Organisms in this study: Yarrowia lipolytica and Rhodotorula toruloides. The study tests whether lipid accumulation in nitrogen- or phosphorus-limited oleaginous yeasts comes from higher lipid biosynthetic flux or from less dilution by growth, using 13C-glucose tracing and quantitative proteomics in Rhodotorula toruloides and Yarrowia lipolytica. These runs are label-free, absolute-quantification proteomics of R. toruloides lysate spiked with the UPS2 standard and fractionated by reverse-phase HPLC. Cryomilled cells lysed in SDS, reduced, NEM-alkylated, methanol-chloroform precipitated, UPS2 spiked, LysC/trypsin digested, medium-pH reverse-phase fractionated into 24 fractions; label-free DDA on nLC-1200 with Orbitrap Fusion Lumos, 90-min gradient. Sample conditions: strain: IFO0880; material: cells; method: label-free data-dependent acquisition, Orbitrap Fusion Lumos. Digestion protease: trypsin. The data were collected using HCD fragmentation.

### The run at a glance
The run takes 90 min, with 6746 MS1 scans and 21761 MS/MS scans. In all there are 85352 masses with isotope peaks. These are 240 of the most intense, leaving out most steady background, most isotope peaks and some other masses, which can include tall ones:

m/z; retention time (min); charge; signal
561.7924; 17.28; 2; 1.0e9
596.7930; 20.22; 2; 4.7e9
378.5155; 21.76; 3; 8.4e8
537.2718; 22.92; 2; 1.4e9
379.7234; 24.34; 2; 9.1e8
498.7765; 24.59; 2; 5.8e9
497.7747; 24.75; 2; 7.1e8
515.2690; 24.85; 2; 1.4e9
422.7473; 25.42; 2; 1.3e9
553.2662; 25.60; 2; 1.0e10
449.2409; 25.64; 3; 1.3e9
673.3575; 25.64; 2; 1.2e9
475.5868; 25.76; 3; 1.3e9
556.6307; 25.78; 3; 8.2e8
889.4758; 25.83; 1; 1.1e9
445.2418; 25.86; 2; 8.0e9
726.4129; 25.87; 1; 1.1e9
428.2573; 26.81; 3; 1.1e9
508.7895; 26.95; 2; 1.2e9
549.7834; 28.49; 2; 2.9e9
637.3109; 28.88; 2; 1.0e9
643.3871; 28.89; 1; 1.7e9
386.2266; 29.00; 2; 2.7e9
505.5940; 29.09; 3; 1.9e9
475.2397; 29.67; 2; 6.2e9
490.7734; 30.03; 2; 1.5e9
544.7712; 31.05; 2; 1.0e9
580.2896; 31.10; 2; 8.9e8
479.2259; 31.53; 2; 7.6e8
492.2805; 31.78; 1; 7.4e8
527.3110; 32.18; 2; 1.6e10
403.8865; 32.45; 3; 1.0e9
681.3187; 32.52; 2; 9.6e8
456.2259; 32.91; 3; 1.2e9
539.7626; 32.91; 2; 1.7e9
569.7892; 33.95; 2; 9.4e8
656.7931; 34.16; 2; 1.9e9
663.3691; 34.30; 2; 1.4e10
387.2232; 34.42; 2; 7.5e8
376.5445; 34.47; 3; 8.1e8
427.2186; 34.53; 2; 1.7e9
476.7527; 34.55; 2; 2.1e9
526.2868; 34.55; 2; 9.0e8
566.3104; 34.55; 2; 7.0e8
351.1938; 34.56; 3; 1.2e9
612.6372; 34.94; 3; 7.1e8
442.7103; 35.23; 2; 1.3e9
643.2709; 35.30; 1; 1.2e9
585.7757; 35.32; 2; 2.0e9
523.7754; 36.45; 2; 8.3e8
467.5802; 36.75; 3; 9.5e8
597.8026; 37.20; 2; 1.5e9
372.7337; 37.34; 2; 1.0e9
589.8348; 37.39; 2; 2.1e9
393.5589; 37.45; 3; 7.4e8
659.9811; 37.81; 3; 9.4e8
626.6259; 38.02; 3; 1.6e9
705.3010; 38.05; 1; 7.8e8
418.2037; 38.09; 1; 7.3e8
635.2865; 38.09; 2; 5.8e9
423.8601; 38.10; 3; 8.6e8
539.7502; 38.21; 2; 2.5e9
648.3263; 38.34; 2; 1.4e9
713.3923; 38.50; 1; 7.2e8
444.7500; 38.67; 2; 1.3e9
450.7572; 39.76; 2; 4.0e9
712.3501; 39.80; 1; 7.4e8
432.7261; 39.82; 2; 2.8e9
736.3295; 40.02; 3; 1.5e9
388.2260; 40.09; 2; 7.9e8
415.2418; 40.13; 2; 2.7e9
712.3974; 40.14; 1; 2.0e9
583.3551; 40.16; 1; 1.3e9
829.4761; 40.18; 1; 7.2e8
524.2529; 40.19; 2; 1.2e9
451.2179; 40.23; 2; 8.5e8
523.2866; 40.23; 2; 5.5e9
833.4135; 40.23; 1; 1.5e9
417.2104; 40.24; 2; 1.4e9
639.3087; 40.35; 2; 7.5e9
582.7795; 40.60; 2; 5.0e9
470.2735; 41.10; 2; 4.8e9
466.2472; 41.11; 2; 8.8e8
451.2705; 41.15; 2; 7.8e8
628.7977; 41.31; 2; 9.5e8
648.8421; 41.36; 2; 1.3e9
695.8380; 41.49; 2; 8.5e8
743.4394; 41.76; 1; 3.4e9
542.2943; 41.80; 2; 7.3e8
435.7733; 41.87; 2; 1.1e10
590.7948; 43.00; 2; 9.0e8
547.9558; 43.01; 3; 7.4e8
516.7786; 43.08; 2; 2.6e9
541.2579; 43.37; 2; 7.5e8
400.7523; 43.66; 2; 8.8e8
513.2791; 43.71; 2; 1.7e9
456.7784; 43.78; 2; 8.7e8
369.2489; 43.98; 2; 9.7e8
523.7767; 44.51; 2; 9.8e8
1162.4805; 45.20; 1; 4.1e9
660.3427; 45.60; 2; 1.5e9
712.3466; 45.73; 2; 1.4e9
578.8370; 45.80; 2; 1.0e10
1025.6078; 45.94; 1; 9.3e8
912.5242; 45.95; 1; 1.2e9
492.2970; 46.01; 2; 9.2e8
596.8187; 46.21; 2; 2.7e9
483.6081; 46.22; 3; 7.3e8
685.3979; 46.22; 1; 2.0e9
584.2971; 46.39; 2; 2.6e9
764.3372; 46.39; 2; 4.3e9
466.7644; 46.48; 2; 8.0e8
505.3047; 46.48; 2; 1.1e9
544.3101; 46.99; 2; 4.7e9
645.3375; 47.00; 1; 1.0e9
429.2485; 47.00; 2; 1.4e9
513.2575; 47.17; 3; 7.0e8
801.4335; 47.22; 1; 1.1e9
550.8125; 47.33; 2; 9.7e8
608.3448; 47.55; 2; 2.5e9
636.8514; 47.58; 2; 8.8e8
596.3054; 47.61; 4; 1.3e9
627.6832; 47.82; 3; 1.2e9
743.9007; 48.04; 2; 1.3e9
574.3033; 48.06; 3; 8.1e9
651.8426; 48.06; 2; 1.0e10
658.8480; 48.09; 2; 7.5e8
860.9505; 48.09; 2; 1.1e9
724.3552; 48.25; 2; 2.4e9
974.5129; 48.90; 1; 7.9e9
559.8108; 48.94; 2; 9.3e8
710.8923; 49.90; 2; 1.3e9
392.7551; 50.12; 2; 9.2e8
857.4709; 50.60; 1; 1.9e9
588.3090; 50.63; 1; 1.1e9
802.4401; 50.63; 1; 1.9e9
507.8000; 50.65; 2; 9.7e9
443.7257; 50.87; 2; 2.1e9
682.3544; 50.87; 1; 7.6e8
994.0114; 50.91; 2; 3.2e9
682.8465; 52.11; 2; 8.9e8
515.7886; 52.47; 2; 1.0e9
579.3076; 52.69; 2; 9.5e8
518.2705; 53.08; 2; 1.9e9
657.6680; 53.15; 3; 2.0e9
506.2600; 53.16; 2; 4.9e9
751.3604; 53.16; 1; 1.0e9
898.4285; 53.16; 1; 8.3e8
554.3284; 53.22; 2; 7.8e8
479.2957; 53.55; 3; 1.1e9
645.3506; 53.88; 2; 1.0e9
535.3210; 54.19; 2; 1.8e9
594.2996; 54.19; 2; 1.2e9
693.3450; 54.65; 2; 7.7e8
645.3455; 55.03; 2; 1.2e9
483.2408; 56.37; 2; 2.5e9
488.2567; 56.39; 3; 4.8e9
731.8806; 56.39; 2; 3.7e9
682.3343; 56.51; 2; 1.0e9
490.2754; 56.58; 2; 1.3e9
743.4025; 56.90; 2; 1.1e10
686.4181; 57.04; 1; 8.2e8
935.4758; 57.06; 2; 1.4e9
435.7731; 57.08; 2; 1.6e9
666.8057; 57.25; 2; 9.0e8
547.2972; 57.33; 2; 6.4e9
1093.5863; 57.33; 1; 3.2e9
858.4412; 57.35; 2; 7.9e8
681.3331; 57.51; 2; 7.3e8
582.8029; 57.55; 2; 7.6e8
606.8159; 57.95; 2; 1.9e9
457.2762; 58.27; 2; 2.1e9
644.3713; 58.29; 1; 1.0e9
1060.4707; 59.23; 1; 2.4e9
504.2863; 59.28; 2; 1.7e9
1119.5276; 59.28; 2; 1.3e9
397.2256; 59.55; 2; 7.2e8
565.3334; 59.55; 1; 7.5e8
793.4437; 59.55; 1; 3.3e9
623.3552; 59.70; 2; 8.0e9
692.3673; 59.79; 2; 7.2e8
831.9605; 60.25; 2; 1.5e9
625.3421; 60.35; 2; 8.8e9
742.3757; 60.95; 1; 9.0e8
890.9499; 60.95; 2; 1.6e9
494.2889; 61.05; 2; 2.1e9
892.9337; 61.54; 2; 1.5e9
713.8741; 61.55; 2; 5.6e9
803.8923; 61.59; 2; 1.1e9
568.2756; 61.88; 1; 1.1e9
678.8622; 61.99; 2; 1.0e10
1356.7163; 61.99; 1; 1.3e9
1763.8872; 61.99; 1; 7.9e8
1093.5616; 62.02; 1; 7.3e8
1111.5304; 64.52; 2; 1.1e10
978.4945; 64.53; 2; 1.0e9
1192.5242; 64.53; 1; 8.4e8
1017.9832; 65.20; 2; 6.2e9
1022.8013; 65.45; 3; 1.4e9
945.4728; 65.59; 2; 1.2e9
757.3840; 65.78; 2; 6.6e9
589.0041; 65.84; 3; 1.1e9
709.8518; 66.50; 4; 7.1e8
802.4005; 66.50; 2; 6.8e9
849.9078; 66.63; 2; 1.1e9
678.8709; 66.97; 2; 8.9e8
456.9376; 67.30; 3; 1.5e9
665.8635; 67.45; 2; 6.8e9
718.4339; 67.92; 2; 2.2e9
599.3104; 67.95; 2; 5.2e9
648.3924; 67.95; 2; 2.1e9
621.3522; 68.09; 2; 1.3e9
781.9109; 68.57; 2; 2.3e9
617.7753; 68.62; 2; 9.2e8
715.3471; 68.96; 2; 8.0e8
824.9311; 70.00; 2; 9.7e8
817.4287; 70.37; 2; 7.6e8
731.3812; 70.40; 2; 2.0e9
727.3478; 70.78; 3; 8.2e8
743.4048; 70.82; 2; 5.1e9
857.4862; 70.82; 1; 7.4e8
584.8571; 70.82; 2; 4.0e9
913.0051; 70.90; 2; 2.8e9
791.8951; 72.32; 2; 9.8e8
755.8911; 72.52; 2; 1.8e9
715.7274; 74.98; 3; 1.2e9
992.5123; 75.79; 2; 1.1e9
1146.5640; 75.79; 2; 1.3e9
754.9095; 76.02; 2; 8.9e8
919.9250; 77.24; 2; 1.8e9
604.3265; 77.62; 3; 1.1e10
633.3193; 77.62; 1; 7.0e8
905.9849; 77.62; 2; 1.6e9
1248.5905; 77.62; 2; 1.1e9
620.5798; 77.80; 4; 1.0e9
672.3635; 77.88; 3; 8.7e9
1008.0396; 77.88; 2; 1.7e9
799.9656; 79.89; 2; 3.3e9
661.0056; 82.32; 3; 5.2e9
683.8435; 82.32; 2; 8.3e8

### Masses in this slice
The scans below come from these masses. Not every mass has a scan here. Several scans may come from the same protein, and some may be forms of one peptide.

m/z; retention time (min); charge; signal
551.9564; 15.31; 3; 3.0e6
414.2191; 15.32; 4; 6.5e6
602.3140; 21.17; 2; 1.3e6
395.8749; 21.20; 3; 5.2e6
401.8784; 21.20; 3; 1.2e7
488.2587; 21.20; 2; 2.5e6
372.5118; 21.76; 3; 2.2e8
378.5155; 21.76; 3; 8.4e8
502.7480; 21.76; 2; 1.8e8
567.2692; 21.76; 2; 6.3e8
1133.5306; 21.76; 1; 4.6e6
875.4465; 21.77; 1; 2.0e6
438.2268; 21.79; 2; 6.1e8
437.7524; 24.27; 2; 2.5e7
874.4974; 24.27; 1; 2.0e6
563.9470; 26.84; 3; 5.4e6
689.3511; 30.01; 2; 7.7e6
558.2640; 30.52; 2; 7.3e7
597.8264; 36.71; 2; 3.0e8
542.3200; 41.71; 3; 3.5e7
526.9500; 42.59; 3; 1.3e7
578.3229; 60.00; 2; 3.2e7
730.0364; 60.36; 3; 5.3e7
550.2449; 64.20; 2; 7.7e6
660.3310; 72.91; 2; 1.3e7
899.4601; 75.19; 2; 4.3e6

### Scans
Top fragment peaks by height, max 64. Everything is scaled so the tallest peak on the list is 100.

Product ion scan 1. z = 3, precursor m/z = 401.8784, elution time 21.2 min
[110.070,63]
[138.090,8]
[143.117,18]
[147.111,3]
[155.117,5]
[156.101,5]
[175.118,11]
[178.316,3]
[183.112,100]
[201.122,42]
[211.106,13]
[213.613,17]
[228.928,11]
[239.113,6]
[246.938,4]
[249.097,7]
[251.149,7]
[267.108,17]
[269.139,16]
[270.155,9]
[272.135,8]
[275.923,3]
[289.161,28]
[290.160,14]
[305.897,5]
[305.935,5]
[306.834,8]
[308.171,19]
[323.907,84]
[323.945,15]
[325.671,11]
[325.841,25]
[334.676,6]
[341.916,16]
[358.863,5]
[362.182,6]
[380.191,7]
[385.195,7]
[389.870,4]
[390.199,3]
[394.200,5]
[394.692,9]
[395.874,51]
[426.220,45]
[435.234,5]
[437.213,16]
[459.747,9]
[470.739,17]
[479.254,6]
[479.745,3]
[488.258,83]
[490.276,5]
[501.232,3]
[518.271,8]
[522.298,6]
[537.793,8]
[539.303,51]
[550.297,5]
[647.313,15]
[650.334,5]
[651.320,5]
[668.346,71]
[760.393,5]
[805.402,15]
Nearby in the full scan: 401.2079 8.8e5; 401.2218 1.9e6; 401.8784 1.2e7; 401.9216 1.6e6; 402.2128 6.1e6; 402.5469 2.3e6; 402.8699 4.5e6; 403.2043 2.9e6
Hits:
#1 EVGLHEIHNR (99%)
From: Elongator complex protein 3 (FGENESH: predicted gene_7.82, A0A0K3CKV5)
Ion assignments:
  110.07 immonium H
  175.12 y1
  201.12 a2
  211.11 b2-H2O
  213.61 y3++
  239.11 internal-HE-CO
  249.10 internal-HE-H2O
  251.15 internal-LH
  267.11 internal-HE
  270.16 y4++
  272.14 y2-NH3
  289.16 y2
  306.83 y7+++
  308.17 internal-GLH
  325.67 y5-H2O++
  325.84 y8+++
  334.68 y5++
  358.86 y9+++
  362.18 internal-LHE-H2O
  380.19 internal-LHE
  394.20 y6-H2O++
  394.69 y6-NH3++
  395.87 p-H2O+++
  426.22 y3
  437.21 internal-GLHE
  459.75 y7++
  479.25 y8-H2O++
  479.75 y8-NH3++
  488.26 y8++
  518.27 b5-H2O
  537.79 y9++
  539.30 y4
  647.31 b6-H2O
  650.33 y5-H2O
  651.32 y5-NH3
  668.35 y5
  760.39 b7-H2O
  805.40 y6

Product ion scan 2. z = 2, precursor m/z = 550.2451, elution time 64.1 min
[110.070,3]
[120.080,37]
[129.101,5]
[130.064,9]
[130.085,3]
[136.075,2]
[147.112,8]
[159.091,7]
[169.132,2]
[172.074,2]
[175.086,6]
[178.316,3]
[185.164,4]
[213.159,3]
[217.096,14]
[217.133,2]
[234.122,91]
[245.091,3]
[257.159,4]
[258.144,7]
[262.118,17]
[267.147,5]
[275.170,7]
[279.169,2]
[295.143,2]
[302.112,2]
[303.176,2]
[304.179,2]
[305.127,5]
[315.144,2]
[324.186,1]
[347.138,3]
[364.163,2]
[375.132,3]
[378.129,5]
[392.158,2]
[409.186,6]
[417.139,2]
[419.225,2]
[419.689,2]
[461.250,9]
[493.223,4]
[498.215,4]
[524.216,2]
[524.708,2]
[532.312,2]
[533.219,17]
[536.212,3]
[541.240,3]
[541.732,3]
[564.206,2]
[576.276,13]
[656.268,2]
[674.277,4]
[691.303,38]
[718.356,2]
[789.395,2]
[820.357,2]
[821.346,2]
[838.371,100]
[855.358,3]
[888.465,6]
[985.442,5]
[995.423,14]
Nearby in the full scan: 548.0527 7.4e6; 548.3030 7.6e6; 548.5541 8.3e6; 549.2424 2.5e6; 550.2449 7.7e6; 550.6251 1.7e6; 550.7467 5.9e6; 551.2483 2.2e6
Hits:
#1 NFFDDWQK (99%)
From: DNA topoisomerase I (FGENESH: predicted gene_3.456, A0A0K3C8T0)
Ion assignments:
  120.08 immonium F
  129.10 y1-H2O
  130.09 y1-NH3
  147.11 y1
  159.09 immonium W
  234.12 a2
  245.09 b2-NH3
  257.16 y2-H2O
  258.14 y2-NH3
  262.12 b2
  267.15 internal-FF-CO
  275.17 y2
  295.14 internal-FF
  302.11 internal-DW
  315.14 internal-WQ
  378.13 internal-FDD
  392.16 b3-NH3
  409.19 b3
  417.14 internal-DDW
  419.69 y6++
  461.25 y3
  493.22 y7++
  524.22 b4
  541.24 p-H2O++
  541.73 p-NH3++
  564.21 internal-FDDW
  576.28 y4
  674.28 y5-NH3
  691.30 y5
  820.36 y6-H2O
  821.35 y6-NH3
  838.37 y6
  985.44 y7

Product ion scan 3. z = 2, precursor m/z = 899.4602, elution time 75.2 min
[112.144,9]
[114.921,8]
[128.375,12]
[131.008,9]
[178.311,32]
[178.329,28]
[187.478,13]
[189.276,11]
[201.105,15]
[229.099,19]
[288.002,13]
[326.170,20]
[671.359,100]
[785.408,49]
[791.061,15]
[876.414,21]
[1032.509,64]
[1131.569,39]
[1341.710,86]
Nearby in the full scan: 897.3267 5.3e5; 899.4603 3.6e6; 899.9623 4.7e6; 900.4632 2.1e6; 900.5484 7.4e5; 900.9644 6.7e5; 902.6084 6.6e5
Hits:
#1 DIPMPLVSSGVENGNLR (90%)
From: Elongator complex protein 3 (FGENESH: predicted gene_7.82, A0A0K3CKV5)
Ion assignments:
  201.11 internal-PM-CO
  229.10 internal-PM
  326.17 b3
  671.36 y13++
  785.41 y15++
  1032.51 y10
  1131.57 y11
  1341.71 y13

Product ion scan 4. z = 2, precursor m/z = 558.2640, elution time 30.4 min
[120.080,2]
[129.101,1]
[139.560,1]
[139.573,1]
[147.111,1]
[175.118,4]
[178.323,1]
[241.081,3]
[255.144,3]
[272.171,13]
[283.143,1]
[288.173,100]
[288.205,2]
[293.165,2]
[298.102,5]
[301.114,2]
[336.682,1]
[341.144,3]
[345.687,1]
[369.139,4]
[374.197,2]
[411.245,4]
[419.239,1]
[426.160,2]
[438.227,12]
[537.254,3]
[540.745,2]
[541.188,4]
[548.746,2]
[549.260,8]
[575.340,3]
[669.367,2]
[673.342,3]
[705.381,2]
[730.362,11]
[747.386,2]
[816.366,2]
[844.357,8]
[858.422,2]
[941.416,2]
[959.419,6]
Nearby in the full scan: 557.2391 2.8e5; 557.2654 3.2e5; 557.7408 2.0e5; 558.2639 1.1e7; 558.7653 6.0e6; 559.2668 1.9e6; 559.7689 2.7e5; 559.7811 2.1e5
Hits:
#1 [Glu->pyro-Glu]-EEGAGDFRPR (75%)
#2 another sequence or form (25%)
From: BY PROTMAP: gi|472588454|gb|EMS25926.1| 40S ribosomal protein s10 [Rhodosporidium toruloides NP11] gi|647396246|emb|CDR38270.1| RHTO0S03e07228g1_1 [Rhodosporidium toruloides] (FGENESH: predicted gene_1.568, A0A0K3C7U8), if the peptide is right
Ion assignments:
  120.08 immonium F
  175.12 y1
  241.08 b2
  255.14 y2-NH3
  272.17 y2
  298.10 b3
  301.11 internal-GAGD
  336.68 y5-H2O++
  341.14 a4
  345.69 y5++
  369.14 b4
  374.20 y6++
  411.25 y3-NH3
  426.16 b5
  438.23 y8++
  541.19 b6
  549.26 p-H2O++
  575.34 y4
  673.34 y5-NH3
  730.36 y6-NH3
  747.39 y6
  816.37 a8
  844.36 b8
  858.42 y8-NH3
  941.42 b9

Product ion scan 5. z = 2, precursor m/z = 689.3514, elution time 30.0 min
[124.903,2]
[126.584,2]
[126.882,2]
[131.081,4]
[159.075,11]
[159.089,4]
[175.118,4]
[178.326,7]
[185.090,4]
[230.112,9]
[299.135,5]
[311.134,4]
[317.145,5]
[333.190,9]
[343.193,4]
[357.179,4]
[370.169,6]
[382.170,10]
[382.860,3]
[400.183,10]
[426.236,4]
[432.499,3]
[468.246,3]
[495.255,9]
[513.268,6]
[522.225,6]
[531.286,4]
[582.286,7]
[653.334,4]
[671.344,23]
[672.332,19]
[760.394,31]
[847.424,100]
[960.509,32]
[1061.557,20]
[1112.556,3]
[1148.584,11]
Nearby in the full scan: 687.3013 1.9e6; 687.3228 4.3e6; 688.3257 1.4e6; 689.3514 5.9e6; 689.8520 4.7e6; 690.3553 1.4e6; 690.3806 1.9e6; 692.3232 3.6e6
Hits:
#1 SAASTLSAPATTSGR (99%)
From: C3H1-type domain-containing protein (FGENESH: predicted gene_18.63, A0A0K3CW26)
Ion assignments:
  131.08 a2
  159.08 b2
  175.12 y1
  230.11 b3
  299.14 b4-H2O
  317.15 b4
  400.18 b5-H2O
  513.27 b6-H2O
  672.33 y7-NH3
  760.39 y8
  847.42 y9
  960.51 y10
  1061.56 y11
  1148.58 y12

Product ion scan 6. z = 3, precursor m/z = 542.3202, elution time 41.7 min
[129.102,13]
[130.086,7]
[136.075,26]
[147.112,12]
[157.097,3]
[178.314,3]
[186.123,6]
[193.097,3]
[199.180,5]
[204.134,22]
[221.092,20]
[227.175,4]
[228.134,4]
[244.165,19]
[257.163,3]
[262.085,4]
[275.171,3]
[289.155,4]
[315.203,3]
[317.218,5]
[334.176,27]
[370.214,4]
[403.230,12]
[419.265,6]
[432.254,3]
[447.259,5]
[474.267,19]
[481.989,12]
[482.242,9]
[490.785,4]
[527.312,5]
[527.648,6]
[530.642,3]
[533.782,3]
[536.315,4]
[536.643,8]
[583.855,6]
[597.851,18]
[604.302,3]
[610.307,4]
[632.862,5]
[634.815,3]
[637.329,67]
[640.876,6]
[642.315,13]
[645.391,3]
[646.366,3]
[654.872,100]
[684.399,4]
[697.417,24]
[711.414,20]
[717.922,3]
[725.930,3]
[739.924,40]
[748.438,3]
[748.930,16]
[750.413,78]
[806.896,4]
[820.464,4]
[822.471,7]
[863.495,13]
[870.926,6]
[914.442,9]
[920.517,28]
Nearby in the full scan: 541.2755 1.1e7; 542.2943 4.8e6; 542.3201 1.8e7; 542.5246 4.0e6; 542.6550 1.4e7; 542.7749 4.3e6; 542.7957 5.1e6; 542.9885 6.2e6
Hits:
#1 TRVRPEQITINIGK (99%)
From: DNA topoisomerase I (FGENESH: predicted gene_3.456, A0A0K3C8T0)
Ion assignments:
  129.10 y1-H2O
  130.09 y1-NH3
  147.11 y1
  186.12 y2-H2O
  204.13 y2
  257.16 b4++
  317.22 y3
  370.21 b6++
  490.79 b8++
  536.32 p-H2O+++
  536.64 p-NH3+++
  597.85 b10++
  645.39 y6
  654.87 b11++
  684.40 y12++
  711.41 b12++
  739.92 b13++
Probable co-eluting peptide: YGIIYAGAQK (2+), giving b2 221.09, y2 275.17, b3 334.18, y4 403.23, b4 447.26, y5 474.27, y6 637.33, y7 750.41, y8 863.50, y9 920.52

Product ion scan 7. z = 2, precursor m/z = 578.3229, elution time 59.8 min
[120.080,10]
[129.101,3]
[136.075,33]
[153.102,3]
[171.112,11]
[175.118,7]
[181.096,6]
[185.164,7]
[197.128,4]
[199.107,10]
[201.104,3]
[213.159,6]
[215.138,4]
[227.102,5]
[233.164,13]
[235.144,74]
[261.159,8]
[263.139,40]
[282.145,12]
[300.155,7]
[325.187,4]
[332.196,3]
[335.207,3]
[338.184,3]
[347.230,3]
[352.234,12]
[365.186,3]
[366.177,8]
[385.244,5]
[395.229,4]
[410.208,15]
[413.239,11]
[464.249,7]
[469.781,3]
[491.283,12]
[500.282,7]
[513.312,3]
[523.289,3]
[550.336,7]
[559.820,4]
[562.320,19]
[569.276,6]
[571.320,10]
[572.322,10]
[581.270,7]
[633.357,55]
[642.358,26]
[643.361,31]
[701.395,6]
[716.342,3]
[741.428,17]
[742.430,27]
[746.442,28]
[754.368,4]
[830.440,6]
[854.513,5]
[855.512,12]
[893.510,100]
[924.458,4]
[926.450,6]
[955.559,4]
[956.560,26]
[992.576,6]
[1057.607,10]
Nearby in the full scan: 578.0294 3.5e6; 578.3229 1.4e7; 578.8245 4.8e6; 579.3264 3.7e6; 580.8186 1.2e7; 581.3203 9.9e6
Hits:
#1 YVFLAAGSSLK (99%)
From: DNA topoisomerase I (FGENESH: predicted gene_3.456, A0A0K3C8T0)
Ion assignments:
  120.08 immonium F
  129.10 y1-H2O
  136.08 immonium Y
  233.16 internal-FL-CO
  235.14 a2
  261.16 internal-FL
  263.14 b2
  332.20 internal-FLA
  347.23 y3
  410.21 b3
  491.28 y5
  523.29 b4
  562.32 y6
  633.36 y7
  746.44 y8
  893.51 y9
  992.58 y10

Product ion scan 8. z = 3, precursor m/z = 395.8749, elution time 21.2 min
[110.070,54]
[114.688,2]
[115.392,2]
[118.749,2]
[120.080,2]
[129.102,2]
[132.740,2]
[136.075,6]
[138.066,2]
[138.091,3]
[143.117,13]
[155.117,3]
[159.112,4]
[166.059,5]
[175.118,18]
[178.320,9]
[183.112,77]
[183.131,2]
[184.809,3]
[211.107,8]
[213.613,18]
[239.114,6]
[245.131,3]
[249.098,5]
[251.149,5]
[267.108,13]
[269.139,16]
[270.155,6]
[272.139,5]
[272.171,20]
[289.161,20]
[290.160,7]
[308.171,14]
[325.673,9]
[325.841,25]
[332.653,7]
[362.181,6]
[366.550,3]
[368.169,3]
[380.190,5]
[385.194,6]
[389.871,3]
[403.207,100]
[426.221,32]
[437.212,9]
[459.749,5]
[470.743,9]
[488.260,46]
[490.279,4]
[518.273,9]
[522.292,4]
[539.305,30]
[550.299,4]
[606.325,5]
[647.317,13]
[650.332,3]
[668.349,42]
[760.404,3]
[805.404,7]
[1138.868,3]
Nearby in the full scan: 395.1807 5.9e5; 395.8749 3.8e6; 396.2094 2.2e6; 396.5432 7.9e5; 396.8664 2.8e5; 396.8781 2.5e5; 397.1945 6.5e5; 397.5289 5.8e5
Compared with scan 1, the neutral mass is about 18.01 Da lighter. Recurring here: scan 1's y3++, y4, y4++, y5, y6, y7++, y8++ and y8+++.
Hits:
#1 [Glu->pyro-Glu]-EVGLHEIHNR (75%)
#2 another sequence or form (25%)
From: Elongator complex protein 3 (FGENESH: predicted gene_7.82, A0A0K3CKV5), if the peptide is right
Ion assignments:
  110.07 immonium H
  175.12 y1
  183.11 a2
  211.11 b2
  213.61 y3++
  239.11 internal-HE-CO
  249.10 internal-HE-H2O
  251.15 internal-LH
  267.11 internal-HE
  270.16 y4++
  272.14 y2-NH3
  289.16 y2
  308.17 internal-GLH
  325.67 y5-H2O++
  325.84 y8+++
  362.18 internal-LHE-H2O
  380.19 internal-LHE
  389.87 p-H2O+++
  403.21 y6++
  426.22 y3
  437.21 internal-GLHE
  459.75 y7++
  488.26 y8++
  490.28 a5
  518.27 b5
  539.31 y4
  647.32 b6
  650.33 y5-H2O
  668.35 y5
  760.40 b7
  805.40 y6

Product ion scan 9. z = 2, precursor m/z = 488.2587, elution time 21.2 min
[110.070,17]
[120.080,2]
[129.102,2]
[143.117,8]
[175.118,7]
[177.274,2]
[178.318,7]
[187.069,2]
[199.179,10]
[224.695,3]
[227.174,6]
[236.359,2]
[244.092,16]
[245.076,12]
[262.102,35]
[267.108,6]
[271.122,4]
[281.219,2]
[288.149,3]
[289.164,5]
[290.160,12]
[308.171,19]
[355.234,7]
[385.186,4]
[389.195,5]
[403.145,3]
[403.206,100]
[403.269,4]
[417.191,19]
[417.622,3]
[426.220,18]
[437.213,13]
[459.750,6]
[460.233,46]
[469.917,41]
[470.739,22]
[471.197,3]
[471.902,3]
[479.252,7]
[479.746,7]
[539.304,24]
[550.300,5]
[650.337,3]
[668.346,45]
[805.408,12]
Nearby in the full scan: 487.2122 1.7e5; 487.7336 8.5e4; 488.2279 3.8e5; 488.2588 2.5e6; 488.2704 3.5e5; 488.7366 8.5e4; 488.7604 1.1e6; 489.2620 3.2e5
Relative to scan 1, this peptide measures about 228.11 Da lighter. The two peak together, so the shorter may have broken off the longer in the ion source. Shared peaks include scan 1's y1, y2, y3, y4, y5, y6 and y7++.
Hits:
#1 GLHEIHNR (99%)
From: Elongator complex protein 3 (FGENESH: predicted gene_7.82, A0A0K3CKV5)
Ion assignments:
  110.07 immonium H
  143.12 a2
  175.12 y1
  267.11 internal-HE
  289.16 y2
  290.16 b3-H2O
  308.17 b3
  403.21 y6++
  426.22 y3
  437.21 b4
  459.75 y7++
  479.25 p-H2O++
  479.75 p-NH3++
  539.30 y4
  550.30 b5
  650.34 y5-H2O
  668.35 y5
  805.41 y6

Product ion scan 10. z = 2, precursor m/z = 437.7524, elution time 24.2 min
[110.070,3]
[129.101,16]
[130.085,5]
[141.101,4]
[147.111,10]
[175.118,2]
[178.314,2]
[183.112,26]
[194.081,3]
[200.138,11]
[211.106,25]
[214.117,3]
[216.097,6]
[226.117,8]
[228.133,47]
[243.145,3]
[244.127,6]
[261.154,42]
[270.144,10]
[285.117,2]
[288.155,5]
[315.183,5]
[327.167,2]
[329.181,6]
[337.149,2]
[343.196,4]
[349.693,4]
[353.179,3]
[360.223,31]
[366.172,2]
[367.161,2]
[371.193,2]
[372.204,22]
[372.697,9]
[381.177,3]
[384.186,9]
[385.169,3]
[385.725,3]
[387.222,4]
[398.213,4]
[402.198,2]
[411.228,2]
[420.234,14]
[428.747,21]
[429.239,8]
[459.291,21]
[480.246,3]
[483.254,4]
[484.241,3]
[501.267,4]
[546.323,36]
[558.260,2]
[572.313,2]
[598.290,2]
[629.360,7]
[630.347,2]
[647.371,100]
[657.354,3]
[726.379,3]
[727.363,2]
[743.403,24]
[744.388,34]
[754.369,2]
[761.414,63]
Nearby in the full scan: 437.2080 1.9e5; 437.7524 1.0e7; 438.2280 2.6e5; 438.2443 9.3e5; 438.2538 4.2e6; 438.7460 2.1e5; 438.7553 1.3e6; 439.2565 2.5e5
Hits:
#1 LNTSVVNK (99%)
From: DNA topoisomerase I (FGENESH: predicted gene_3.456, A0A0K3C8T0)
Ion assignments:
  129.10 y1-H2O
  130.09 y1-NH3
  147.11 y1
  200.14 a2
  211.11 b2-NH3
  214.12 internal-VN
  216.10 internal-NT
  228.13 b2
  243.15 y2-H2O
  244.13 y2-NH3
  261.15 y2
  270.14 internal-TSV-H2O
  288.16 internal-TSV
  315.18 y6-H2O++
  329.18 b3
  343.20 y3-NH3
  360.22 y3
  372.20 y7-H2O++
  372.70 y7-NH3++
  387.22 internal-TSVV
  402.20 internal-NTSV
  428.75 p-H2O++
  429.24 p-NH3++
  459.29 y4
  546.32 y5
  629.36 y6-H2O
  630.35 y6-NH3
  647.37 y6
  743.40 y7-H2O
  744.39 y7-NH3
  761.41 y7

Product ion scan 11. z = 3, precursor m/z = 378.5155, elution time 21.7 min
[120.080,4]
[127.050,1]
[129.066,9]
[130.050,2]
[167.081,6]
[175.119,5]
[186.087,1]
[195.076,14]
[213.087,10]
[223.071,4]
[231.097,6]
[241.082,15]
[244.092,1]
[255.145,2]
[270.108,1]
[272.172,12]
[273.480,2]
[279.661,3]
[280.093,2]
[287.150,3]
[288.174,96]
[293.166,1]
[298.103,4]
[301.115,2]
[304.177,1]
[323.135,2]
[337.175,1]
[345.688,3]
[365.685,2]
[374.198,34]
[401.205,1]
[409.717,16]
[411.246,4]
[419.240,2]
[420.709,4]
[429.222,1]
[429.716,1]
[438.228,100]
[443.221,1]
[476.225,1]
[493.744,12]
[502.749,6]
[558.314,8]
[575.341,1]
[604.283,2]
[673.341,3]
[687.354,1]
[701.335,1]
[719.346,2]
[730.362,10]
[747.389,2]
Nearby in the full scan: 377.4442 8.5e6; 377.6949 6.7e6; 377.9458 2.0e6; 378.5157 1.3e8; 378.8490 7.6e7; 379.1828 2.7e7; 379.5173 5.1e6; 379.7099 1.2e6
Hits:
#1 EEGAGDFRPR (99%)
From: BY PROTMAP: gi|472588454|gb|EMS25926.1| 40S ribosomal protein s10 [Rhodosporidium toruloides NP11] gi|647396246|emb|CDR38270.1| RHTO0S03e07228g1_1 [Rhodosporidium toruloides] (FGENESH: predicted gene_1.568, A0A0K3C7U8)
Ion assignments:
  120.08 immonium F
  129.07 internal-GA
  175.12 y1
  186.09 internal-GAG
  231.10 a2
  241.08 b2-H2O
  244.09 internal-AGD
  255.15 y2-NH3
  272.17 y2
  273.48 y7+++
  279.66 y4-NH3++
  288.17 y4++
  298.10 b3-H2O
  301.12 internal-GAGD
  304.18 internal-FR
  337.18 y5-NH3++
  345.69 y5++
  365.69 y6-NH3++
  374.20 y6++
  401.21 y7-NH3++
  409.72 y7++
  411.25 y3-NH3
  429.22 y8-H2O++
  429.72 y8-NH3++
  438.23 y8++
  476.23 internal-GDFR
  493.74 y9-H2O++
  502.75 y9++
  558.31 y4-NH3
  575.34 y4
  673.34 y5-NH3
  730.36 y6-NH3
  747.39 y6

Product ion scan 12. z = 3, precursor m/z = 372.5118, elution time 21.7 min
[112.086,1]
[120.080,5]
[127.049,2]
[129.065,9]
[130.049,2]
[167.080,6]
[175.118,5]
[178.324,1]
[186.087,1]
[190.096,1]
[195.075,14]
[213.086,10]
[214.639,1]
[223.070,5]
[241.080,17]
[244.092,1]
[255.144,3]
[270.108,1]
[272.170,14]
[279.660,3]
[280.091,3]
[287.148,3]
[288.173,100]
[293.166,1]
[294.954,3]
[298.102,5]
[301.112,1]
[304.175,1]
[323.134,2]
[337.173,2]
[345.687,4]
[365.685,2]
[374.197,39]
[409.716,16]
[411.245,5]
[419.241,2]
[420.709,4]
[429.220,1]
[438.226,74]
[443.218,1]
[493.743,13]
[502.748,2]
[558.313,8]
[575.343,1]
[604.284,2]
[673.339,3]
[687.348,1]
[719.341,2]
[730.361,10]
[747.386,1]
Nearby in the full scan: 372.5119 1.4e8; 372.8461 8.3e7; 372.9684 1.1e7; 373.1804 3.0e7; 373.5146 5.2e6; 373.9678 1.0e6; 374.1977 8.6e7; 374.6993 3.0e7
Against scan 11, this peptide measures about 18.01 Da lighter. The peaks in common include scan 11's y2, y4, y4++, y5++, y6, y6++, y7++ and y8++. Shifted by that mass, divided by the ion's charge: that scan's y9++ to 493.74.
Hits:
#1 EE[Dehydrated]GAGDFRPR (65%)
#2 E[Dehydrated]EGAGDFRPR (20%)
Same sequence; the site is what is uncertain.
From: BY PROTMAP: gi|472588454|gb|EMS25926.1| 40S ribosomal protein s10 [Rhodosporidium toruloides NP11] gi|647396246|emb|CDR38270.1| RHTO0S03e07228g1_1 [Rhodosporidium toruloides] (FGENESH: predicted gene_1.568, A0A0K3C7U8)
Ion assignments, assuming the first:
  112.09 immonium R-NH3
  120.08 immonium F
  129.07 internal-GA
  175.12 y1
  186.09 internal-GAG
  213.09 a2
  214.64 y3++
  223.07 b2-H2O
  241.08 b2
  244.09 internal-AGD
  255.14 y2-NH3
  270.11 a3
  272.17 y2
  279.66 y4-NH3++
  280.09 b3-H2O
  288.17 y4++
  298.10 b3
  301.11 internal-GAGD
  304.18 internal-FR
  337.17 y5-NH3++
  345.69 y5++
  365.69 y6-NH3++
  374.20 y6++
  409.72 y7++
  411.25 y3-NH3
  429.22 y8-H2O++
  438.23 y8++
  493.74 y9++
  558.31 y4-NH3
  575.34 y4
  673.34 y5-NH3
  730.36 y6-NH3
  747.39 y6

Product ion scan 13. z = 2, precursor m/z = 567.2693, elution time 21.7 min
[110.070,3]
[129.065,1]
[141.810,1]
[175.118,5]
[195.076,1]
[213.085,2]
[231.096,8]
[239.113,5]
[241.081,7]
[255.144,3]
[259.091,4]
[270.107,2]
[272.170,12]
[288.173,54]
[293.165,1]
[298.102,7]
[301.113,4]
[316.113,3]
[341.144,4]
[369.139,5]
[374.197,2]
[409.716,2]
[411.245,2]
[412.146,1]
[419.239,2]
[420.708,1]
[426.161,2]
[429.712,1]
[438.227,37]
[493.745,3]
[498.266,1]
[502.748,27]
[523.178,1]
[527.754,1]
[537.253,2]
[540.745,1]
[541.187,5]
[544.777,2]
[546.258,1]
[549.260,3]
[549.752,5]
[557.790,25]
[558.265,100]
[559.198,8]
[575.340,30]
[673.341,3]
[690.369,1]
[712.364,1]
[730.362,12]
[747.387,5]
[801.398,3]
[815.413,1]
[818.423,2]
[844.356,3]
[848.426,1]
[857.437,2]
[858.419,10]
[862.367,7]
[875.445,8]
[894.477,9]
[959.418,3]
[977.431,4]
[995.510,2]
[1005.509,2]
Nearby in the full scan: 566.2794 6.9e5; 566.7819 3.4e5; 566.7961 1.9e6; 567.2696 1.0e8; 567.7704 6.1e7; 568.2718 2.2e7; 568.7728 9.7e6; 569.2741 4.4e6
The same neutral mass as scan 11, at another charge and at about the same time. Shared peaks include that scan's y1, y2, y4, y6, y6++, y7++, y8++ and y9++.
Hits:
#1 EEGAGDFRPR (99%)
From: BY PROTMAP: gi|472588454|gb|EMS25926.1| 40S ribosomal protein s10 [Rhodosporidium toruloides NP11] gi|647396246|emb|CDR38270.1| RHTO0S03e07228g1_1 [Rhodosporidium toruloides] (FGENESH: predicted gene_1.568, A0A0K3C7U8)
Ion assignments:
  129.07 internal-GA
  175.12 y1
  231.10 a2
  241.08 b2-H2O
  255.14 y2-NH3
  259.09 b2
  272.17 y2
  298.10 b3-H2O
  301.11 internal-GAGD
  316.11 b3
  369.14 b4-H2O
  374.20 y6++
  409.72 y7++
  411.25 y3-NH3
  426.16 b5-H2O
  429.71 y8-NH3++
  438.23 y8++
  493.75 y9-H2O++
  502.75 y9++
  541.19 b6-H2O
  558.27 p-H2O++
  559.20 b6
  575.34 y4
  673.34 y5-NH3
  690.37 y5
  730.36 y6-NH3
  747.39 y6
  801.40 y7-NH3
  818.42 y7
  844.36 b8-H2O
  857.44 y8-H2O
  858.42 y8-NH3
  862.37 b8
  875.45 y8
  959.42 b9

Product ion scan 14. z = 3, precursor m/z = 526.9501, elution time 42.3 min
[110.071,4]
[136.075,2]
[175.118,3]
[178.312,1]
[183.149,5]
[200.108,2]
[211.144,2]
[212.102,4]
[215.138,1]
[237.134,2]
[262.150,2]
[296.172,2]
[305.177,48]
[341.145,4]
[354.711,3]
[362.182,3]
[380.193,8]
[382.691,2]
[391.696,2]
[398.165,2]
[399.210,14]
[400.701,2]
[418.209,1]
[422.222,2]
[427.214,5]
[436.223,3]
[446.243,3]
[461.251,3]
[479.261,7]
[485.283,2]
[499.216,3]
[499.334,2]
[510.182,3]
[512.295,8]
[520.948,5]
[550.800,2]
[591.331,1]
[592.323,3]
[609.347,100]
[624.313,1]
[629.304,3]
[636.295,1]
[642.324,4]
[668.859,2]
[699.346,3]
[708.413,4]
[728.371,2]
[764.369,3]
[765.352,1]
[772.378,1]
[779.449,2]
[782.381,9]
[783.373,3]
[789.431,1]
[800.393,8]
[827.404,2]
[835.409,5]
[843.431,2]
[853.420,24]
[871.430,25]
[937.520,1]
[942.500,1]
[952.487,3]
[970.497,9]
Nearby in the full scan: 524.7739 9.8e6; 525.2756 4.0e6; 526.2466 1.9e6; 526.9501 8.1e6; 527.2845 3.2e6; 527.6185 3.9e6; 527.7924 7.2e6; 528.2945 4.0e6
Hits:
#1 ELHVYGTAVPLHSR (99%)
From: Elongator complex protein 3 (FGENESH: predicted gene_7.82, A0A0K3CKV5)
Ion assignments:
  110.07 immonium H
  136.08 immonium Y
  175.12 y1
  183.15 internal-PL-CO
  200.11 y3++
  211.14 internal-PL
  215.14 a2
  237.13 internal-HV
  262.15 y2
  296.17 y5-H2O++
  305.18 y5++
  354.71 y6++
  362.18 b3-H2O
  380.19 b3
  391.70 b7-H2O++
  399.21 y3
  400.70 b7++
  427.21 b8-H2O++
  436.22 b8++
  446.24 y12+++
  461.25 b4-H2O
  479.26 b4
  512.30 y4
  520.95 p-H2O+++
  550.80 y10++
  591.33 y5-H2O
  592.32 y5-NH3
  609.35 y5
  624.31 b5-H2O
  642.32 b5
  668.86 y12++
  699.35 b6
  708.41 y6
  779.45 y7
  782.38 b7-H2O
  800.39 b7
  843.43 a8
  853.42 b8-H2O
  871.43 b8
  937.52 y9
  942.50 a9
  952.49 b9-H2O
  970.50 b9

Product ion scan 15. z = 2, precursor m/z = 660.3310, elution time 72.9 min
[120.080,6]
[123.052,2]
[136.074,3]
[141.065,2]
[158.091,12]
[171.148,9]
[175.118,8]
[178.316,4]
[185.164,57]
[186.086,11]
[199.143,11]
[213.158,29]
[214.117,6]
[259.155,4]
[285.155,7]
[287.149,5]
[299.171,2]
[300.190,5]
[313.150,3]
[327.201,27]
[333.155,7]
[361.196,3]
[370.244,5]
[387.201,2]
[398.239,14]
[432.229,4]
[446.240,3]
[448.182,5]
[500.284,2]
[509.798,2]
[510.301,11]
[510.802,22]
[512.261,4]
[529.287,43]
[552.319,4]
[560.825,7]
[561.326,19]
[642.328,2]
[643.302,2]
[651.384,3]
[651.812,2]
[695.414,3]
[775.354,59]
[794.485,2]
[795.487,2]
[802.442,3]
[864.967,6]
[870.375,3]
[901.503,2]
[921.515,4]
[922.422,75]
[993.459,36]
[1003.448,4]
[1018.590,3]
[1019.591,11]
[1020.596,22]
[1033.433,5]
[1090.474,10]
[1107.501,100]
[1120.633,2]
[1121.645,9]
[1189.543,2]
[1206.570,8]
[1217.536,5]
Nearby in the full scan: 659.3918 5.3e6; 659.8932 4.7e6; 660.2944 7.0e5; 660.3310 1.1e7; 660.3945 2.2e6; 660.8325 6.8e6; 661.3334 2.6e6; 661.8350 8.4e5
Hits:
#1 IVNAFDMPAWR (99%)
From: DNA polymerase epsilon subunit B (AAT19DRAFT_9567, A0A2T0A2I7)
Ion assignments:
  120.08 immonium F
  158.09 y1-NH3
  175.12 y1
  185.16 a2
  186.09 internal-NA
  213.16 b2
  214.12 internal-VN
  285.16 internal-VNA
  327.20 b3
  333.16 internal-NAF
  361.20 y2
  370.24 a4
  398.24 b4
  448.18 internal-NAFD
  512.26 y4-NH3
  529.29 y4
  642.33 b6-H2O
  643.30 b6-NH3
  651.81 p-NH3++
  775.35 y6
  922.42 y7
  993.46 y8
  1090.47 y9-NH3
  1107.50 y9
  1189.54 y10-NH3
  1206.57 y10

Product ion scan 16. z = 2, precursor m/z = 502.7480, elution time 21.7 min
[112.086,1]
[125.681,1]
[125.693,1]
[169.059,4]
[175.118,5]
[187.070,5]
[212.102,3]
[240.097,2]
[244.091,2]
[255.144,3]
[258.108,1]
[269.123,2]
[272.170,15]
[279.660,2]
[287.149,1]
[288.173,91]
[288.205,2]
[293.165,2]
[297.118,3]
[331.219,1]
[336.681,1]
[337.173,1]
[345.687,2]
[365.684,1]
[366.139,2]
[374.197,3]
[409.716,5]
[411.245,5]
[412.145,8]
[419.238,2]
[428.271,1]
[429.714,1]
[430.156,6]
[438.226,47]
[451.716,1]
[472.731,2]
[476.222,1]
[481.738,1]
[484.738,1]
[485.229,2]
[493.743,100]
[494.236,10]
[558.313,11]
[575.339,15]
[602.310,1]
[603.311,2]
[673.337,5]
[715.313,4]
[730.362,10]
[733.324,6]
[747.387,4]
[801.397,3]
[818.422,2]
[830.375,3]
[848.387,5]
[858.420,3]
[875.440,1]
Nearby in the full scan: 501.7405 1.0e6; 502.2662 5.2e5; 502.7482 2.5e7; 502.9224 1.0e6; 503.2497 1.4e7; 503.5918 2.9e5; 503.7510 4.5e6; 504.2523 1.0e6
Against scan 13, the neutral mass is about 129.04 Da lighter. The two peak together, so the shorter may have broken off the longer in the ion source. Shared peaks include scan 13's y2, y4, y6, y6++, y7, y7++, y8 and y8++. Moved by the same mass: that scan's b3 to 187.07 (b2 here), b6 to 430.16 (b5 here), b8 to 733.32 (b7 here), b9 to 830.38 (b8 here).
Hits:
#1 EGAGDFRPR (99%)
From: BY PROTMAP: gi|472588454|gb|EMS25926.1| 40S ribosomal protein s10 [Rhodosporidium toruloides NP11] gi|647396246|emb|CDR38270.1| RHTO0S03e07228g1_1 [Rhodosporidium toruloides] (FGENESH: predicted gene_1.568, A0A0K3C7U8)
Ion assignments:
  112.09 immonium R-NH3
  169.06 b2-H2O
  175.12 y1
  187.07 b2
  240.10 b3-H2O
  244.09 internal-AGD
  255.14 y2-NH3
  258.11 b3
  272.17 y2
  279.66 y4-NH3++
  288.17 y4++
  297.12 b4-H2O
  336.68 y5-H2O++
  337.17 y5-NH3++
  345.69 y5++
  365.68 y6-NH3++
  374.20 y6++
  409.72 y7++
  411.25 y3-NH3
  412.15 b5-H2O
  428.27 y3
  429.71 y8-NH3++
  430.16 b5
  438.23 y8++
  476.22 internal-GDFR
  493.74 p-H2O++
  494.24 p-NH3++
  558.31 y4-NH3
  575.34 y4
  673.34 y5-NH3
  715.31 b7-H2O
  730.36 y6-NH3
  733.32 b7
  747.39 y6
  801.40 y7-NH3
  818.42 y7
  830.38 b8
  858.42 y8-NH3
  875.44 y8

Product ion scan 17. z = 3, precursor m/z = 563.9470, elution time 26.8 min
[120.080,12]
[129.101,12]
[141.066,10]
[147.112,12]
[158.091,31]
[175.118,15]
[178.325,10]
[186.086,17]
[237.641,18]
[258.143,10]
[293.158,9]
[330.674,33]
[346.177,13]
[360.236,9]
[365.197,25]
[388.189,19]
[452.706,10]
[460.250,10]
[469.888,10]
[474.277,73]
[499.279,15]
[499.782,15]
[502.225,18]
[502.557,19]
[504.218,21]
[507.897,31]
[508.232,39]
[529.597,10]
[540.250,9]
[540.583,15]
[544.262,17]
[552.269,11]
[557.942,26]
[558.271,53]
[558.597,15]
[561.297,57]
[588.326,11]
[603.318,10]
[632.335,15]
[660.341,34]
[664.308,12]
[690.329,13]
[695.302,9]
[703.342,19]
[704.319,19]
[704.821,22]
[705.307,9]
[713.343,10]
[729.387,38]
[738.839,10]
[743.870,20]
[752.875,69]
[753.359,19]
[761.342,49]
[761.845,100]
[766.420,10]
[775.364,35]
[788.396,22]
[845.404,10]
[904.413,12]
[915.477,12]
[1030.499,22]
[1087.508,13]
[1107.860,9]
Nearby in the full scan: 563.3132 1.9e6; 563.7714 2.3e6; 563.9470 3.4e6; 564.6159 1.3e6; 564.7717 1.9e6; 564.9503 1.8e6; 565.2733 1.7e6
Hits:
#1 NAVRFPTEDGEGGGRK (99%)
From: DNA polymerase epsilon subunit B (AAT19DRAFT_9567, A0A2T0A2I7)
Ion assignments:
  120.08 immonium F
  129.10 y1-H2O
  147.11 y1
  158.09 a2
  186.09 b2
  237.64 y5++
  293.16 y6-H2O++
  330.67 y7++
  346.18 internal-FPT
  360.24 y3
  388.19 y8++
  452.71 y9++
  474.28 y5
  544.26 b10++
  557.94 p-H2O+++
  558.27 p-NH3+++
  588.33 b5
  603.32 y6
  660.34 y7
  703.34 y13++
  743.87 y14-H2O++
  752.88 y14++
  775.36 y8
  788.40 y15++
  904.41 y9
  915.48 b8
  1030.50 b9
  1087.51 b10

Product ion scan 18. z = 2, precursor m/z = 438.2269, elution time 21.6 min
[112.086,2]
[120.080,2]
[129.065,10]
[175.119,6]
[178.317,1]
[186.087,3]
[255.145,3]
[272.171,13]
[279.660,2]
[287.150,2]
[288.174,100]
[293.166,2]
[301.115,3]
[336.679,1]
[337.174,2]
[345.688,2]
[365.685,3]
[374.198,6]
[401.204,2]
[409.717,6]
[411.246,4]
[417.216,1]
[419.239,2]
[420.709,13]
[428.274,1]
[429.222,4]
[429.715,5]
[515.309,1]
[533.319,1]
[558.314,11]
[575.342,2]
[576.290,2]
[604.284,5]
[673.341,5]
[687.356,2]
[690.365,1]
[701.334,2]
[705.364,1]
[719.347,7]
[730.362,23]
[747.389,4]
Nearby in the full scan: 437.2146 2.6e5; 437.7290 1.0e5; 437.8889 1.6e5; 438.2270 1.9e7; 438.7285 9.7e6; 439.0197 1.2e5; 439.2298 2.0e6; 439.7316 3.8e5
Compared with scan 16, this peptide measures about 129.04 Da lighter. The two peak together, so the shorter may have broken off the longer in the ion source. Shared peaks include scan 16's y2, y3, y4, y4++, y5++, y6, y6++ and y7++. Moved by the same mass: that scan's b3 to 129.07 (b2 here), b5 to 301.12 (b4 here), b7 to 604.28 (b6 here), b8 to 701.33 (b7 here).
Hits:
#1 GAGDFRPR (99%)
From: BY PROTMAP: gi|472588454|gb|EMS25926.1| 40S ribosomal protein s10 [Rhodosporidium toruloides NP11] gi|647396246|emb|CDR38270.1| RHTO0S03e07228g1_1 [Rhodosporidium toruloides] (FGENESH: predicted gene_1.568, A0A0K3C7U8)
Ion assignments:
  112.09 immonium R-NH3
  120.08 immonium F
  129.07 b2
  175.12 y1
  186.09 b3
  255.15 y2-NH3
  272.17 y2
  279.66 y4-NH3++
  288.17 y4++
  301.12 b4
  336.68 y5-H2O++
  337.17 y5-NH3++
  345.69 y5++
  365.69 y6-NH3++
  374.20 y6++
  401.20 y7-NH3++
  409.72 y7++
  411.25 y3-NH3
  428.27 y3
  429.22 p-H2O++
  429.72 p-NH3++
  558.31 y4-NH3
  575.34 y4
  576.29 a6
  604.28 b6
  673.34 y5-NH3
  690.37 y5
  701.33 b7
  730.36 y6-NH3
  747.39 y6

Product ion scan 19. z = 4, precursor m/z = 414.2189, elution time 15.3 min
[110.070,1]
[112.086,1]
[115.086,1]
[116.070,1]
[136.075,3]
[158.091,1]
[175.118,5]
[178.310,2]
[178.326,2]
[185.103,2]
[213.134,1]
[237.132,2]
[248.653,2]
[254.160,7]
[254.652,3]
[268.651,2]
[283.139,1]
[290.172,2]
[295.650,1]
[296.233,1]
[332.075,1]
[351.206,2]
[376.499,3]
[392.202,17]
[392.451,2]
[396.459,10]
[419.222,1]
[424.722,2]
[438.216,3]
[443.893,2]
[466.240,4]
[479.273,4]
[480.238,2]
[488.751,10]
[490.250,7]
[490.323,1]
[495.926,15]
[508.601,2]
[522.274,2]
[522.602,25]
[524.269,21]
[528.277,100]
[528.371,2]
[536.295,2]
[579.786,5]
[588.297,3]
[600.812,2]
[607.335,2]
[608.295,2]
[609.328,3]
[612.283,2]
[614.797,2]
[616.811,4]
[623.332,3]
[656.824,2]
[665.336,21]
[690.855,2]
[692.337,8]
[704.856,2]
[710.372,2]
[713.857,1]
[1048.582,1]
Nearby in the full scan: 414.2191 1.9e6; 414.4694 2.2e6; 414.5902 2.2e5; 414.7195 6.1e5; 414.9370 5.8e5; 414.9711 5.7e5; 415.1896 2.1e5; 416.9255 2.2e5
Hits:
#1 APRPGQAQRPEGAYR (99%)
From: BY PROTMAP: gi|472588454|gb|EMS25926.1| 40S ribosomal protein s10 [Rhodosporidium toruloides NP11] gi|647396246|emb|CDR38270.1| RHTO0S03e07228g1_1 [Rhodosporidium toruloides] (FGENESH: predicted gene_1.568, A0A0K3C7U8)
Ion assignments:
  112.09 immonium R-NH3
  136.08 immonium Y
  158.09 y1-NH3
  175.12 y1
  254.16 internal-PR
  283.14 internal-PGQ
  396.46 y14++++
  424.72 y7++
  443.89 y12+++
  466.24 y4
  479.27 b5
  480.24 y8-NH3++
  488.75 y8++
  495.93 y13+++
  524.27 y9++
  528.28 y14+++
  536.30 internal-PRPGQ
  579.79 y10-NH3++
  588.30 y10++
  607.34 b6
  608.30 y11-NH3++
  616.81 y11++
  623.33 b12++
  656.82 y12-NH3++
  665.34 y12++
  692.34 y6

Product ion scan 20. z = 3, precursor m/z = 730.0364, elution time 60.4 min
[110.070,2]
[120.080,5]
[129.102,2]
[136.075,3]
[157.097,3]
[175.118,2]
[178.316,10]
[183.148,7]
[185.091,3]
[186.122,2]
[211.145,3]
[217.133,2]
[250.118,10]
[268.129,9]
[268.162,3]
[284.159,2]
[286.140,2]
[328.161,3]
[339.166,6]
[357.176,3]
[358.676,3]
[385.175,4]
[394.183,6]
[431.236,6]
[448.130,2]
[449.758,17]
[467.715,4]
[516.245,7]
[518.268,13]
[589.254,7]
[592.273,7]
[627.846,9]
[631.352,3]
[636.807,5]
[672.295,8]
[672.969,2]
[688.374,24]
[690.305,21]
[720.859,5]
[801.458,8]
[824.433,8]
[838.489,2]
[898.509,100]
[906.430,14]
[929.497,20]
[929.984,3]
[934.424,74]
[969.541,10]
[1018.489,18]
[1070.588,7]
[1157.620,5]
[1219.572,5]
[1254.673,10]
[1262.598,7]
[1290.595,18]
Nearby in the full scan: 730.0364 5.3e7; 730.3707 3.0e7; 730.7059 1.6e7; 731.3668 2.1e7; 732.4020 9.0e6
Hits:
#1 RESTDTPFPSTAPLGISGAAGR (99%)
From: C3H1-type domain-containing protein (FGENESH: predicted gene_18.63, A0A0K3CW26)
Ion assignments:
  120.08 immonium F
  157.10 internal-PS-CO
  175.12 y1
  183.15 internal-PL-CO
  185.09 internal-PS
  211.15 internal-PL
  268.13 internal-PST-H2O
  286.14 internal-PST
  357.18 internal-PSTA
  385.18 b7-H2O++
  394.18 b7++
  431.24 y5
  449.76 y10++
  467.72 b8++
  516.25 b9++
  518.27 y6
  589.25 b5
  627.85 y14++
  631.35 y7
  672.30 b6-H2O
  688.37 y8
  690.31 b6
  801.46 y9
  898.51 y10
  906.43 a8
  934.42 b8
  969.54 y11
  1070.59 y12
  1157.62 y13
  1219.57 b11
  1254.67 y14
  1262.60 a12
  1290.60 b12

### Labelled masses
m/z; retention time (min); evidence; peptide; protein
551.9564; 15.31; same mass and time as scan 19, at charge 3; APRPGQAQRPEGAYR; BY PROTMAP: gi|472588454|gb|EMS25926.1| 40S ribosomal protein s10 [Rhodosporidium toruloides NP11] gi|647396246|emb|CDR38270.1| RHTO0S03e07228g1_1 [Rhodosporidium toruloides] (A0A0K3C7U8)
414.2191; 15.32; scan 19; APRPGQAQRPEGAYR; BY PROTMAP: gi|472588454|gb|EMS25926.1| 40S ribosomal protein s10 [Rhodosporidium toruloides NP11] gi|647396246|emb|CDR38270.1| RHTO0S03e07228g1_1 [Rhodosporidium toruloides] (A0A0K3C7U8)
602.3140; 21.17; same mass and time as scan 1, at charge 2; EVGLHEIHNR; Elongator complex protein 3 (A0A0K3CKV5)
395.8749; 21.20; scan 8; [Glu->pyro-Glu]-EVGLHEIHNR (uncertain); Elongator complex protein 3 (A0A0K3CKV5), if the peptide is right
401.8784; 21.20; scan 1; EVGLHEIHNR; Elongator complex protein 3 (A0A0K3CKV5)
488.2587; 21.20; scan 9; GLHEIHNR; Elongator complex protein 3 (A0A0K3CKV5)
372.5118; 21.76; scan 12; EE[Dehydrated]GAGDFRPR (site uncertain); BY PROTMAP: gi|472588454|gb|EMS25926.1| 40S ribosomal protein s10 [Rhodosporidium toruloides NP11] gi|647396246|emb|CDR38270.1| RHTO0S03e07228g1_1 [Rhodosporidium toruloides] (A0A0K3C7U8)
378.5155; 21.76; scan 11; EEGAGDFRPR; BY PROTMAP: gi|472588454|gb|EMS25926.1| 40S ribosomal protein s10 [Rhodosporidium toruloides NP11] gi|647396246|emb|CDR38270.1| RHTO0S03e07228g1_1 [Rhodosporidium toruloides] (A0A0K3C7U8)
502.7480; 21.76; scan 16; EGAGDFRPR; BY PROTMAP: gi|472588454|gb|EMS25926.1| 40S ribosomal protein s10 [Rhodosporidium toruloides NP11] gi|647396246|emb|CDR38270.1| RHTO0S03e07228g1_1 [Rhodosporidium toruloides] (A0A0K3C7U8)
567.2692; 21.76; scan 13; EEGAGDFRPR; BY PROTMAP: gi|472588454|gb|EMS25926.1| 40S ribosomal protein s10 [Rhodosporidium toruloides NP11] gi|647396246|emb|CDR38270.1| RHTO0S03e07228g1_1 [Rhodosporidium toruloides] (A0A0K3C7U8)
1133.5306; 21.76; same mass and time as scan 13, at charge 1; EEGAGDFRPR; BY PROTMAP: gi|472588454|gb|EMS25926.1| 40S ribosomal protein s10 [Rhodosporidium toruloides NP11] gi|647396246|emb|CDR38270.1| RHTO0S03e07228g1_1 [Rhodosporidium toruloides] (A0A0K3C7U8)
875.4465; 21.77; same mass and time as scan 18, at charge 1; GAGDFRPR; BY PROTMAP: gi|472588454|gb|EMS25926.1| 40S ribosomal protein s10 [Rhodosporidium toruloides NP11] gi|647396246|emb|CDR38270.1| RHTO0S03e07228g1_1 [Rhodosporidium toruloides] (A0A0K3C7U8)
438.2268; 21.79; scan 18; GAGDFRPR; BY PROTMAP: gi|472588454|gb|EMS25926.1| 40S ribosomal protein s10 [Rhodosporidium toruloides NP11] gi|647396246|emb|CDR38270.1| RHTO0S03e07228g1_1 [Rhodosporidium toruloides] (A0A0K3C7U8)
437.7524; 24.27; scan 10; LNTSVVNK; DNA topoisomerase I (A0A0K3C8T0)
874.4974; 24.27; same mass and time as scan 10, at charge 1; LNTSVVNK; DNA topoisomerase I (A0A0K3C8T0)
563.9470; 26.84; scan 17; NAVRFPTEDGEGGGRK; DNA polymerase epsilon subunit B (A0A2T0A2I7)
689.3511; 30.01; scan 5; SAASTLSAPATTSGR; C3H1-type domain-containing protein (A0A0K3CW26)
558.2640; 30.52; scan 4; [Glu->pyro-Glu]-EEGAGDFRPR (uncertain); BY PROTMAP: gi|472588454|gb|EMS25926.1| 40S ribosomal protein s10 [Rhodosporidium toruloides NP11] gi|647396246|emb|CDR38270.1| RHTO0S03e07228g1_1 [Rhodosporidium toruloides] (A0A0K3C7U8), if the peptide is right
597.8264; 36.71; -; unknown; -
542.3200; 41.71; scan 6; TRVRPEQITINIGK; DNA topoisomerase I (A0A0K3C8T0)
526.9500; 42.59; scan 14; ELHVYGTAVPLHSR; Elongator complex protein 3 (A0A0K3CKV5)
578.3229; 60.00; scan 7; YVFLAAGSSLK; DNA topoisomerase I (A0A0K3C8T0)
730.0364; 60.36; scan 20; RESTDTPFPSTAPLGISGAAGR; C3H1-type domain-containing protein (A0A0K3CW26)
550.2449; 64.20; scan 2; NFFDDWQK; DNA topoisomerase I (A0A0K3C8T0)
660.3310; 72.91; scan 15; IVNAFDMPAWR; DNA polymerase epsilon subunit B (A0A2T0A2I7)
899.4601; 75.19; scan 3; DIPMPLVSSGVENGNLR; Elongator complex protein 3 (A0A0K3CKV5)

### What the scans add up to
- Scans 1, 3, 9 and 14: 4 peptides of Elongator complex protein 3 (FGENESH: predicted gene_7.82, A0A0K3CKV5). These scans cover residues 366-382, 403-412 and 475-488 of its 556 residues. Scan 8 may belong here too.
- Scans 2, 6, 7 and 10: 4 peptides of DNA topoisomerase I (FGENESH: predicted gene_3.456, A0A0K3C8T0). These scans cover residues 348-355, 449-462, 500-510 and 637-644 of its 907 residues.
- Scans 5 and 20: 2 peptides of C3H1-type domain-containing protein (FGENESH: predicted gene_18.63, A0A0K3CW26). These scans cover residues 135-149 and 505-526 of its 657 residues.
- Scans 11, 12, 13, 16, 18 and 19: 4 peptides of BY PROTMAP: gi|472588454|gb|EMS25926.1| 40S ribosomal protein s10 [Rhodosporidium toruloides NP11] gi|647396246|emb|CDR38270.1| RHTO0S03e07228g1_1 [Rhodosporidium toruloides] (FGENESH: predicted gene_1.568, A0A0K3C7U8). These scans cover residues 97-111 and 129-138 of its 151 residues. Scan 4 may belong here too.
- Scans 15 and 17: 2 peptides of DNA polymerase epsilon subunit B (AAT19DRAFT_9567, A0A2T0A2I7). These scans cover residues 135-145 and 472-487 of its 606 residues.